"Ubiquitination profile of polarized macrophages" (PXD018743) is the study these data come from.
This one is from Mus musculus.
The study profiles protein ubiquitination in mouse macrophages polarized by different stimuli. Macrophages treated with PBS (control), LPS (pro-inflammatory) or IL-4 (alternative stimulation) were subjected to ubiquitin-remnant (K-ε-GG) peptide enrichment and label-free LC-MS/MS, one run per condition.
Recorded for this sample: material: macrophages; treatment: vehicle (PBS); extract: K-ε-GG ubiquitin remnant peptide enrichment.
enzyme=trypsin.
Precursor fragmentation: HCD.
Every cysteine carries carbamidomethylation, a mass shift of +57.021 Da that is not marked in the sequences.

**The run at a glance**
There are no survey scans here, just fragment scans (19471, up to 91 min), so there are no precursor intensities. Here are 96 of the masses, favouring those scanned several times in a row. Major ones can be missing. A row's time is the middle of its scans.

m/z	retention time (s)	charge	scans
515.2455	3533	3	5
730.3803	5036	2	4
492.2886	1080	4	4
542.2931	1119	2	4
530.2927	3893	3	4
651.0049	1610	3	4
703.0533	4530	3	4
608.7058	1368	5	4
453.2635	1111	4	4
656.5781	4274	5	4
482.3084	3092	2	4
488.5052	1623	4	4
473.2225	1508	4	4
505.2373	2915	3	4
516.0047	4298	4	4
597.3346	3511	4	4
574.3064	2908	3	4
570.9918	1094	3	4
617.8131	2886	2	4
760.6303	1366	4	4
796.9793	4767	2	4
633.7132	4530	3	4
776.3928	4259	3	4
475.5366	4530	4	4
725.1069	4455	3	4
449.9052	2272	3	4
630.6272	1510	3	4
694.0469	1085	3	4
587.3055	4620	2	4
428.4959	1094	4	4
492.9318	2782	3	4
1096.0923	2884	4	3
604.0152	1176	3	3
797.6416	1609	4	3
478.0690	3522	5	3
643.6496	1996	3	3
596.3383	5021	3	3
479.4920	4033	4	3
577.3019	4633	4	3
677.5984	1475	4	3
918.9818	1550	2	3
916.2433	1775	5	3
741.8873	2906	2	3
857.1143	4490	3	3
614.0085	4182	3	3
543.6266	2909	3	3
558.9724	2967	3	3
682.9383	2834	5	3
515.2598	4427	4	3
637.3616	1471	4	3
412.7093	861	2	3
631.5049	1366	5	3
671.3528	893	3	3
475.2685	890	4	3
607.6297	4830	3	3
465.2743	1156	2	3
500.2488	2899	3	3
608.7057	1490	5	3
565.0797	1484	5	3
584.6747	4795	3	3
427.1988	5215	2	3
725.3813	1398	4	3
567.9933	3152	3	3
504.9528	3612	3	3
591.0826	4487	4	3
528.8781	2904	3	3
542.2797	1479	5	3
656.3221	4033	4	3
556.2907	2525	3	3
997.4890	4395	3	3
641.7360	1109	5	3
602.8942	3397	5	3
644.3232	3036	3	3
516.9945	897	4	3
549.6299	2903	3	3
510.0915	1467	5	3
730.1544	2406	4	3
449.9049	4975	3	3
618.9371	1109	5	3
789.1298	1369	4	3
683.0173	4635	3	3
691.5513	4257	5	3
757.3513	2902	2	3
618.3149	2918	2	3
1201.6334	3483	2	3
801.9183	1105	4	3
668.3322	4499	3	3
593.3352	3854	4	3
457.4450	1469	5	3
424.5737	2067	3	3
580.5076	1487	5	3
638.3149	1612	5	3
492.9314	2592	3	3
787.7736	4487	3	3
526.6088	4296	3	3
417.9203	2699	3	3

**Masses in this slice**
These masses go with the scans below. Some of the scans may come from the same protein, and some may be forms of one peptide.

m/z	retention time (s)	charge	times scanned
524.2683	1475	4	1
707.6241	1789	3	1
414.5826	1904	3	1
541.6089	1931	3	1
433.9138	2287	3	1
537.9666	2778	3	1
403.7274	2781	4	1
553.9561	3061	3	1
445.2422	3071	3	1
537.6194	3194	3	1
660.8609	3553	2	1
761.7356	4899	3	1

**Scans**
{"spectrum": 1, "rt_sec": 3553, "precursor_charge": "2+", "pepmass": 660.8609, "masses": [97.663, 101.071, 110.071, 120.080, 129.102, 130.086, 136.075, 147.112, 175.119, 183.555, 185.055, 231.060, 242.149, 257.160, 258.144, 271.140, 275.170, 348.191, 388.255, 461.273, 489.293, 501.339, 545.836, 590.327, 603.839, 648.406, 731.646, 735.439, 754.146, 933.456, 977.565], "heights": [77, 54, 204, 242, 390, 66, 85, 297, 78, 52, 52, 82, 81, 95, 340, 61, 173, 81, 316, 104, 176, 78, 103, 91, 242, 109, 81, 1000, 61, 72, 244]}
Interpreted peaks:
  147.11 y1
  275.17 y2
  388.26 y3
  501.34 y4
  648.41 y5
  735.44 y6
  489.29 y7++
  545.84 y8++
  231.06 b2
  933.46 b7
  129.10 y1-H2O
  130.09 y1-NH3
  257.16 y2-H2O
  258.14 y2-NH3
  242.15 int. LQ
  348.19 int. SFI
  461.27 int. SFIL
  590.33 int. LK[GG]SF
  101.07 immonium Q
  120.08 immonium F
Best candidate: DDLK[GG]SFILQK (almost certain, 99%)

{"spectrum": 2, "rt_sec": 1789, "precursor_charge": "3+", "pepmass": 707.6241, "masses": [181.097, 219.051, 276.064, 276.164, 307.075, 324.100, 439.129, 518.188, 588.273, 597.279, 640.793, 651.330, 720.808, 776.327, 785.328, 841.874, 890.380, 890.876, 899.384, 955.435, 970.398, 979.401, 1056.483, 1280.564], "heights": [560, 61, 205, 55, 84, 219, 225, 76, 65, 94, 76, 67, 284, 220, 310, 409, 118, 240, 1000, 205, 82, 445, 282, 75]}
Interpreted peaks:
  276.16 y2
  955.44 y6
  1056.48 y7
  597.28 y8++
  1280.56 y9
  640.79 y9++
  720.81 y10++
  785.33 y11++
  841.87 y12++
  899.38 y13++
  979.40 y14++
  324.10 b2
  439.13 b3
  588.27 y8-H2O++
  776.33 y11-H2O++
  890.38 y13-H2O++
  890.88 y13-NH3++
  970.40 y14-H2O++
  276.06 int. CD
  518.19 int. CDLE
Best candidate: YCDLECSHTCNYK[GG]TR (almost certain, 99%)

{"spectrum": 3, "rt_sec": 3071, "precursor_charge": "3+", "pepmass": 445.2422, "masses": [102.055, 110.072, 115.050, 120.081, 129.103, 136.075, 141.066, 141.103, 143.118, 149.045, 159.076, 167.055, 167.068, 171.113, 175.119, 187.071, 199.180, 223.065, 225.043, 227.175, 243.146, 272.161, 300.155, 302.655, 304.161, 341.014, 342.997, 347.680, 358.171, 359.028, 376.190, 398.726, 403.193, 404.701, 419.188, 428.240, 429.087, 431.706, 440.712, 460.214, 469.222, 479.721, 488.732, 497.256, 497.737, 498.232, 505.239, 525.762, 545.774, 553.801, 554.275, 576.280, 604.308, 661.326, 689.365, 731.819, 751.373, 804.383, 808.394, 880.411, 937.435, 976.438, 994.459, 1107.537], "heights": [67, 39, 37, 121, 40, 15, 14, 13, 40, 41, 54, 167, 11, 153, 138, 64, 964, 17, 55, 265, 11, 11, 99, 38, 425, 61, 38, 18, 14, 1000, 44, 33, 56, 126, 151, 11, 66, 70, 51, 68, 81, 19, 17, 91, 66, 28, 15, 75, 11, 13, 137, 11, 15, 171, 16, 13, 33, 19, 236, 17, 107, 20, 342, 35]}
Interpreted peaks:
  175.12 y1
  304.16 y2
  419.19 y3
  661.33 y4
  808.39 y5
  404.70 y5++
  937.44 y6
  469.22 y6++
  994.46 y7
  497.74 y7++
  1107.54 y8
  554.28 y8++
  227.18 b2
  460.21 y6-H2O++
  488.73 y7-H2O++
  199.18 a2
  143.12 int. LG-CO
  159.08 int. GE-CO
  171.11 int. LG
  187.07 int. GE
  300.16 int. LGE
  358.17 int. K[GG]D
  505.24 int. FK[GG]D
  576.28 int. GEFK[GG]
  102.06 immonium E
  120.08 immonium F
Best candidate: LILGEFK[GG]DER (almost certain, 99%)

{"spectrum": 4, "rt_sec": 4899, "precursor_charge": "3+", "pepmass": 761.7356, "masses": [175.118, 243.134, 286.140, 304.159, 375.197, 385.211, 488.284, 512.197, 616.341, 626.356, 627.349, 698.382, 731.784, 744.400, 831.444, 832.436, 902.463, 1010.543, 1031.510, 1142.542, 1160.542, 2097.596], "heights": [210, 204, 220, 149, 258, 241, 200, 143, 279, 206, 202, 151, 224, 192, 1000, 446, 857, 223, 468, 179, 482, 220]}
Interpreted peaks:
  175.12 y1
  304.16 y2
  375.20 y3
  488.28 y4
  616.34 y5
  744.40 y6
  831.44 y7
  902.46 y8
  1031.51 y9
  1160.54 y10
  286.14 b3
  385.21 b4
  627.35 b5
  698.38 b6
  1010.54 b9
  1142.54 y10-H2O
  243.13 int. LE
Best candidate: N[Deamidated]GLVK[GG]AQIALEEASQQLAER (highly likely, 90%)

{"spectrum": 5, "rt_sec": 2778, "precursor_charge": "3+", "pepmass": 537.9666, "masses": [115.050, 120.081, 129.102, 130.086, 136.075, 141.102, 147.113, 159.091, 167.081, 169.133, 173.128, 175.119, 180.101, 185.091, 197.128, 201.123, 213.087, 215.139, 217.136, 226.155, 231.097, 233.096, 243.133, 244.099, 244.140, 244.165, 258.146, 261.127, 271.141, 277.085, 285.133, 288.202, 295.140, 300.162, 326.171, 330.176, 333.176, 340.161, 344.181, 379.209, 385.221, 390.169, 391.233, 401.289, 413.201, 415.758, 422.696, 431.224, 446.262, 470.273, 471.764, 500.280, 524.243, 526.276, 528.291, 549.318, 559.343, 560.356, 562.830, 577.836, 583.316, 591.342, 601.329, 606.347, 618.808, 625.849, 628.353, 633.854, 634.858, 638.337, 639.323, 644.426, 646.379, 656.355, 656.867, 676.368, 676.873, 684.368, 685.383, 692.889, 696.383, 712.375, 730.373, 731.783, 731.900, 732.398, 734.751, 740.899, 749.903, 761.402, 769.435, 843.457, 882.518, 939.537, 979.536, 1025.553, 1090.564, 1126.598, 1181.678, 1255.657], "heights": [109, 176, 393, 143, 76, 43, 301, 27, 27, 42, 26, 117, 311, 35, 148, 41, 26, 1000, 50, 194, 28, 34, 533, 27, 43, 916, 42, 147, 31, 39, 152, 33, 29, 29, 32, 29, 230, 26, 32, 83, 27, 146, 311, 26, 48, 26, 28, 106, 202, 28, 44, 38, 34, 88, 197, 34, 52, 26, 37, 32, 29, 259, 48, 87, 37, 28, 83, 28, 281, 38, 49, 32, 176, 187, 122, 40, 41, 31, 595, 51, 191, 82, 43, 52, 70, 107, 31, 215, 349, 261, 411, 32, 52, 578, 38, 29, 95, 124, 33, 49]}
Interpreted peaks:
  147.11 y1
  244.17 y2
  391.23 y3
  528.29 y4
  656.36 y5
  769.44 y6
  385.22 y6++
  882.52 y7
  939.54 y8
  470.27 y8++
  1181.68 y9
  591.34 y9++
  634.86 y10++
  685.38 y11++
  749.90 y12++
  243.13 b2
  344.18 b3
  730.37 b6
  843.46 b7
  129.10 y1-H2O
  130.09 y1-NH3
  226.16 y2-H2O
  639.32 y5-NH3
  625.85 y10-H2O++
  676.87 y11-NH3++
  740.90 y12-H2O++
  326.17 b3-H2O
  413.20 b4-H2O
  215.14 a2
  213.09 int. ET-H2O
  231.10 int. ET
  285.13 int. HF
  330.18 int. SK[GG]
  379.21 int. LQH
  431.22 int. TSK[GG]
  500.28 int. SK[GG]GI
  526.28 int. LQHF
  120.08 immonium F
Best candidate: IETSK[GG]GILQHFPK (almost certain, 99%)

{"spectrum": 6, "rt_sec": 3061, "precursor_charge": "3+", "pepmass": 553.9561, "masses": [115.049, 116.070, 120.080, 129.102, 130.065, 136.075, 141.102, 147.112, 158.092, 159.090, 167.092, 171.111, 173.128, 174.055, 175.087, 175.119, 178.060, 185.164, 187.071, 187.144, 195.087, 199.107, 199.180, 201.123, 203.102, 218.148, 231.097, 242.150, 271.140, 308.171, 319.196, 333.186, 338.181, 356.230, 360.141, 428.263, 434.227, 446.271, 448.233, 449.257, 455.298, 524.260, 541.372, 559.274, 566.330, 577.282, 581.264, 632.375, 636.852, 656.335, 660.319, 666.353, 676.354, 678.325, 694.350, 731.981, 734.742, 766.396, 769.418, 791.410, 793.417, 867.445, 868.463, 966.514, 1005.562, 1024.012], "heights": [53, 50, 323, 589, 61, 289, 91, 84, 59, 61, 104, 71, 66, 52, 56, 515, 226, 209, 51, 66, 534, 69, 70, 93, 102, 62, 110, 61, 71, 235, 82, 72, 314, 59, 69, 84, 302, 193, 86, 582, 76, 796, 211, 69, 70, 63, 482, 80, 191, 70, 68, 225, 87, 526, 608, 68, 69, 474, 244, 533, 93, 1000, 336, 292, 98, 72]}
Interpreted peaks:
  175.12 y1
  338.18 y2
  524.26 y3
  766.40 y4
  867.45 y5
  434.23 y5++
  966.51 y6
  195.09 b2
  308.17 b3
  581.26 b6
  694.35 b7
  793.42 b8
  158.09 y1-NH3
  167.09 a2
  666.35 a7
  171.11 int. GL
  173.13 int. LS-CO
  187.07 int. EG
  201.12 int. LS
  136.08 immonium Y
  159.09 immonium W
Best candidate: GHLSEGLVTK[GG]WYR (almost certain, 99%)

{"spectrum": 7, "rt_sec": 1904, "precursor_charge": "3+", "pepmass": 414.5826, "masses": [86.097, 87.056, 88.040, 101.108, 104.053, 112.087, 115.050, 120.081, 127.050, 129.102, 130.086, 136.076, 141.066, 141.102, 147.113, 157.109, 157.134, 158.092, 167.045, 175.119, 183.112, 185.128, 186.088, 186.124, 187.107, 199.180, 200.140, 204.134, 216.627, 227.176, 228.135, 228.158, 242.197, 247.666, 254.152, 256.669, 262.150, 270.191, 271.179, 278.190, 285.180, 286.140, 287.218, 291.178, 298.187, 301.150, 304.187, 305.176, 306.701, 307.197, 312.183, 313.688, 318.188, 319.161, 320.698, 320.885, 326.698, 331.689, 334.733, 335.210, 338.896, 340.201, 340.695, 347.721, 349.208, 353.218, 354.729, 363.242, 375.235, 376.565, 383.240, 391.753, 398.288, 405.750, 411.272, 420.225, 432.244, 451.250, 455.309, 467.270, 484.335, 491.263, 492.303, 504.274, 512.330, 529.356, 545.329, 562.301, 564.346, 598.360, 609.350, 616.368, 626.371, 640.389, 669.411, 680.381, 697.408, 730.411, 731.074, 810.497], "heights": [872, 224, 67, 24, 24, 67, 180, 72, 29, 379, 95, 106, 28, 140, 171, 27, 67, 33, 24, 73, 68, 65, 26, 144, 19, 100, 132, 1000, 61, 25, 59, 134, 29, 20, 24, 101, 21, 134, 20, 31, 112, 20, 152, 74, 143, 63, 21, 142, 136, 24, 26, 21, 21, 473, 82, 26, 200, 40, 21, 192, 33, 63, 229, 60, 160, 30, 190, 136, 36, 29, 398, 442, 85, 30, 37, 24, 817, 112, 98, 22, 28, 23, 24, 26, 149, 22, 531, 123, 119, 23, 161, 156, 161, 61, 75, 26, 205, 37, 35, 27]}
Interpreted peaks:
  147.11 y1
  204.13 y2
  319.16 y3
  432.24 y4
  216.63 y4++
  545.33 y5
  616.37 y6
  730.41 y7
  270.19 b2
  512.33 b3
  256.67 b3++
  626.37 b4
  313.69 b4++
  697.41 b5
  349.21 b5++
  810.50 b6
  405.75 b6++
  129.10 y1-H2O
  130.09 y1-NH3
  186.12 y2-H2O
  187.11 y2-NH3
  301.15 y3-H2O
  598.36 y6-H2O
  247.67 b3-H2O++
  609.35 b4-NH3
  305.18 b4-NH3++
  680.38 b5-NH3
  340.20 b5-H2O++
  340.70 b5-NH3++
  242.20 a2
  484.34 a3
  669.41 a5
  157.13 int. AL-CO
  158.09 int. NA-CO
  185.13 int. AL
  186.09 int. NA
  199.18 int. LL-CO
  227.18 int. LL
  286.14 int. LDG
  86.10 immonium L/I
  87.06 immonium N
  88.04 immonium D
  101.11 immonium K
  112.09 immonium R-NH3
Best candidate: RLK[GG]NALLDGK (almost certain, 99%)

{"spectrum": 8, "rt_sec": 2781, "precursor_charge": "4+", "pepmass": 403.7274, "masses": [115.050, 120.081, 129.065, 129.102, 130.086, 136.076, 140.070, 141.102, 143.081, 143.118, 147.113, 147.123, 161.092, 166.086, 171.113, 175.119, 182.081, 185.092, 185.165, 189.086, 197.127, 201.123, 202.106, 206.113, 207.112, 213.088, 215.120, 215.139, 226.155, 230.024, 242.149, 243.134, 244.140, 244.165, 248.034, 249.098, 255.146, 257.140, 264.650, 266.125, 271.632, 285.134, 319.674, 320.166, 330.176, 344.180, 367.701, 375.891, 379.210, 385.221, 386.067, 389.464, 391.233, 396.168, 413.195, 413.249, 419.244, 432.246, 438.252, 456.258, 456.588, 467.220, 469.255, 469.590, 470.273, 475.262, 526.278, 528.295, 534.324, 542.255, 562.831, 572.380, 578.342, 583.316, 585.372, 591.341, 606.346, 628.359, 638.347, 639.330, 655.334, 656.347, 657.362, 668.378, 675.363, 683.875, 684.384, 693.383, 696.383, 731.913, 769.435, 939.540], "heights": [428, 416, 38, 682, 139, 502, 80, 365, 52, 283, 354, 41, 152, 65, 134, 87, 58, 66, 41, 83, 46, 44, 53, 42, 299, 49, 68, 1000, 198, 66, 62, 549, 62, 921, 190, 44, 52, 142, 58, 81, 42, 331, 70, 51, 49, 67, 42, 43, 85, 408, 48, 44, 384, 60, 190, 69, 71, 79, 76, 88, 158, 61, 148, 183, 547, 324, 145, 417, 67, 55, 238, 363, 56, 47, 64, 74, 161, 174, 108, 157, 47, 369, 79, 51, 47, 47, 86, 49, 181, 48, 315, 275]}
The same neutral mass as scan 5, at another charge and at about the same time. Shared peaks include that scan's y3, y4, y5, y6, y6++, y8, y8++ and y9++.
Interpreted peaks:
  147.11 y1
  244.17 y2
  391.23 y3
  528.30 y4
  264.65 y4++
  656.35 y5
  769.44 y6
  385.22 y6++
  939.54 y8
  470.27 y8++
  591.34 y9++
  243.13 b2
  344.18 b3
  129.10 y1-H2O
  130.09 y1-NH3
  226.16 y2-H2O
  639.33 y5-NH3
  320.17 y5-NH3++
  655.33 b5-H2O
  215.14 a2
  143.12 int. GI-CO
  161.09 int. TS-CO
  171.11 int. GI
  189.09 int. TS
  242.15 int. LQ
  257.14 int. HF-CO
  266.13 int. QH
  285.13 int. HF
  330.18 int. SK[GG]
  379.21 int. LQH
  413.20 int. QHF
  413.25 int. K[GG]GI
  526.28 int. LQHF
  120.08 immonium F
Best candidate: IETSK[GG]GILQHFPK (almost certain, 99%)

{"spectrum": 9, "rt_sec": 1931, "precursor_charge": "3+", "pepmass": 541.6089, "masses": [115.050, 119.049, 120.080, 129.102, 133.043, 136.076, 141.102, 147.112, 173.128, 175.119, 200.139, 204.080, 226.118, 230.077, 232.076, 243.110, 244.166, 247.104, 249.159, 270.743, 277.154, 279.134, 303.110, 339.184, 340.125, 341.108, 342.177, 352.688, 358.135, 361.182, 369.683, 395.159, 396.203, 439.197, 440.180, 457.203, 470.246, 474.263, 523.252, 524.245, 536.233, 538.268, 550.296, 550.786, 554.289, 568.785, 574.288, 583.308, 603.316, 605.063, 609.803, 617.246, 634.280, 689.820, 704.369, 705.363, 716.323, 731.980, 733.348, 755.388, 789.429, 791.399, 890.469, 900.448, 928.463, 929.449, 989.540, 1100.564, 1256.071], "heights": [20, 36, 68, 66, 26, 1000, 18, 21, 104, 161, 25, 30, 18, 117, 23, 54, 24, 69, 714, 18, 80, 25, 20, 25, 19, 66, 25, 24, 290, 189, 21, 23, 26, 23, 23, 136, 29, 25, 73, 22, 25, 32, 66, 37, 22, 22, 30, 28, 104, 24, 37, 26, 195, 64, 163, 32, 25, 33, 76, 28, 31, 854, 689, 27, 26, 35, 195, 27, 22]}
Interpreted peaks:
  175.12 y1
  361.18 y3
  603.32 y4
  704.37 y5
  352.69 y5++
  791.40 y6
  396.20 y6++
  890.47 y7
  989.54 y8
  277.15 b2
  634.28 b5
  733.35 b6
  1100.56 y9-NH3
  550.30 y9-H2O++
  550.79 y9-NH3++
  716.32 b6-NH3
  249.16 a2
  230.08 int. DN
  243.11 int. NQ
  342.18 int. NQV
  358.14 int. DNQ
  457.20 int. DNQV
  136.08 immonium Y
Best candidate: YIDNQVVSTK[GG]GER (almost certain, 99%)

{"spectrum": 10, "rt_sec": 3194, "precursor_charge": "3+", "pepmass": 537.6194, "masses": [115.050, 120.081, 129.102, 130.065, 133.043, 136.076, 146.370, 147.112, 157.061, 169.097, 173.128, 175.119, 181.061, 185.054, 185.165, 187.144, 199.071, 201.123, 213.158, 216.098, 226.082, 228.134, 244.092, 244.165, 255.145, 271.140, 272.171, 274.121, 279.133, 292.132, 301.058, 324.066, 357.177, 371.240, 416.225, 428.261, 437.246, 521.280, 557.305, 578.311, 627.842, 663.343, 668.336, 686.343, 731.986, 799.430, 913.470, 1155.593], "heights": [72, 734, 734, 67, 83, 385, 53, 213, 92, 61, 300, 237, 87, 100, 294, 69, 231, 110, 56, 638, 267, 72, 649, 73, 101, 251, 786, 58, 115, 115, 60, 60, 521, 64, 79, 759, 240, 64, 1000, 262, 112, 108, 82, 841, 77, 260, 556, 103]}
Interpreted peaks:
  175.12 y1
  272.17 y2
  371.24 y3
  428.26 y4
  557.31 y5
  686.34 y6
  799.43 y7
  913.47 y8
  1155.59 y9
  578.31 y9++
  627.84 y10++
  244.09 b2
  357.18 b3
  255.15 y2-NH3
  668.34 y6-H2O
  226.08 b2-H2O
  216.10 a2
  185.17 int. LV-CO
  213.16 int. LV
  228.13 int. NL
Best candidate: NELVK[GG]NLEEGVPR (almost certain, 99%)

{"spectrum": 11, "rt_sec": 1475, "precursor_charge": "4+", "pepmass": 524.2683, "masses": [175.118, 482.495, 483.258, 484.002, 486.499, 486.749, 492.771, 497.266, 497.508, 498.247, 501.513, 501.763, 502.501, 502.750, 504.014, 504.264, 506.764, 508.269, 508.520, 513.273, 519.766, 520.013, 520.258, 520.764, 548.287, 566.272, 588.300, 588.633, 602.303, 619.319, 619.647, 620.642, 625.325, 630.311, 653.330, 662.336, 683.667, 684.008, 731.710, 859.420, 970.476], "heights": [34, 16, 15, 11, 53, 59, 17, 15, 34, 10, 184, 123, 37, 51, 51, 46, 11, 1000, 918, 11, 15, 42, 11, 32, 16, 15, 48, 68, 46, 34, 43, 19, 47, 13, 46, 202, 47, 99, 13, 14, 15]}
Interpreted peaks: no ion series assigned
Best candidate: unassigned

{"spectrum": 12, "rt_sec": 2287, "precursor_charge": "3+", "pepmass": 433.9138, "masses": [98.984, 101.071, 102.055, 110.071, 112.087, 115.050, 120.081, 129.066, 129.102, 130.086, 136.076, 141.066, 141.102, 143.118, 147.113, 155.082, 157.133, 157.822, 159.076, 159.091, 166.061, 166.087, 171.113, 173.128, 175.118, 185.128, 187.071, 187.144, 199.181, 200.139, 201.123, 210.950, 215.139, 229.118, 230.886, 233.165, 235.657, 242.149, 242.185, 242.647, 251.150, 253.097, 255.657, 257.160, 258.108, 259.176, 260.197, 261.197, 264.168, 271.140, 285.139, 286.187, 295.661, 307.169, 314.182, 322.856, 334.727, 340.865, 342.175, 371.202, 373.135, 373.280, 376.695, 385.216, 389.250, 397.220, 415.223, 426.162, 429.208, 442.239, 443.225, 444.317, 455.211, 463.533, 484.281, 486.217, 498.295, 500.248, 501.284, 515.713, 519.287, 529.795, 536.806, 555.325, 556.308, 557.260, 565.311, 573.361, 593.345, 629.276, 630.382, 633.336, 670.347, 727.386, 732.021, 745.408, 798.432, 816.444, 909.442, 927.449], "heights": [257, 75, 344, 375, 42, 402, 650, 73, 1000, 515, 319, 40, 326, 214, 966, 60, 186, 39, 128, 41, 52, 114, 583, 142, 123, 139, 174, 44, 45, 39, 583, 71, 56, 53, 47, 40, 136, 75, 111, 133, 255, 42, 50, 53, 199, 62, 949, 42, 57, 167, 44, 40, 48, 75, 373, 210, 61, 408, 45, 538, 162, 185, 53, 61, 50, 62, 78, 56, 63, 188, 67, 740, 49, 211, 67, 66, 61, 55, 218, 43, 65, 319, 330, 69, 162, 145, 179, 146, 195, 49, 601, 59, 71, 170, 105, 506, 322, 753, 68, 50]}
Interpreted peaks:
  147.11 y1
  260.20 y2
  373.28 y3
  187.14 y3++
  444.32 y4
  573.36 y5
  630.38 y6
  745.41 y7
  816.44 y8
  529.80 y9++
  565.31 y10++
  171.11 b2
  242.15 b3
  242.65 b4++
  555.33 b5
  670.35 b6
  927.45 b9
  129.10 y1-H2O
  130.09 y1-NH3
  242.19 y2-H2O
  798.43 y8-H2O
  556.31 y10-H2O++
  909.44 b9-H2O
  143.12 a2
  101.07 int. GA-CO
  129.07 int. GA
  157.13 int. AI-CO
  159.08 int. AD-CO
  185.13 int. AI
  187.07 int. AD
  258.11 int. GEA
  286.19 int. AK[GG]-CO
  314.18 int. AK[GG]
  371.20 int. GAK[GG]
  373.14 int. ADGE
  385.22 int. AK[GG]A
  429.21 int. K[GG]AD
  442.24 int. GAK[GG]A
  500.25 int. AK[GG]AD
  102.06 immonium E
Best candidate: LGAK[GG]ADGEAILK (almost certain, 99%)

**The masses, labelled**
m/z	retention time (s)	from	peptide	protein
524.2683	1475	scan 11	unknown	-
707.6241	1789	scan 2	YCDLECSHTCNYK[GG]TR	Mapk6
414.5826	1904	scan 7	RLK[GG]NALLDGK	Tlr4
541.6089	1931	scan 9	YIDNQVVSTK[GG]GER	Cuedc2
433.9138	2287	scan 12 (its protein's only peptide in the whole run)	LGAK[GG]ADGEAILK	Sms (rests on one peptide)
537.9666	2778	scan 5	IETSK[GG]GILQHFPK	Tlr4
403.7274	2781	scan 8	IETSK[GG]GILQHFPK	Tlr4
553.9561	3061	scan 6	GHLSEGLVTK[GG]WYR	Mapk6
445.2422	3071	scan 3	LILGEFK[GG]DER	Tlr4
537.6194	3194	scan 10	NELVK[GG]NLEEGVPR	Tlr4
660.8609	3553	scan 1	DDLK[GG]SFILQK	Cuedc2
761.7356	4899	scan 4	N[Deamidated]GLVK[GG]AQIALEEASQQLAER	Mapk6

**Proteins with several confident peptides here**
- Scans 1 and 9: 2 peptides of CUE domain-containing protein 2 (Cuedc2, Q9CXX9). These scans cover residues 207-216 and 244-256 of its 284 residues.
- Scans 2, 4 and 6: 3 peptides of Mitogen-activated protein kinase 6 (Mapk6, Q61532). These scans cover residues 186-198, 435-449 and 498-517 of its 720 residues.
- Scans 3, 5, 7, 8 and 10: 4 peptides of Toll-like receptor 4 (Tlr4, Q9QUK6). These scans cover residues 257-266, 554-566, 688-700 and 808-817 of its 835 residues.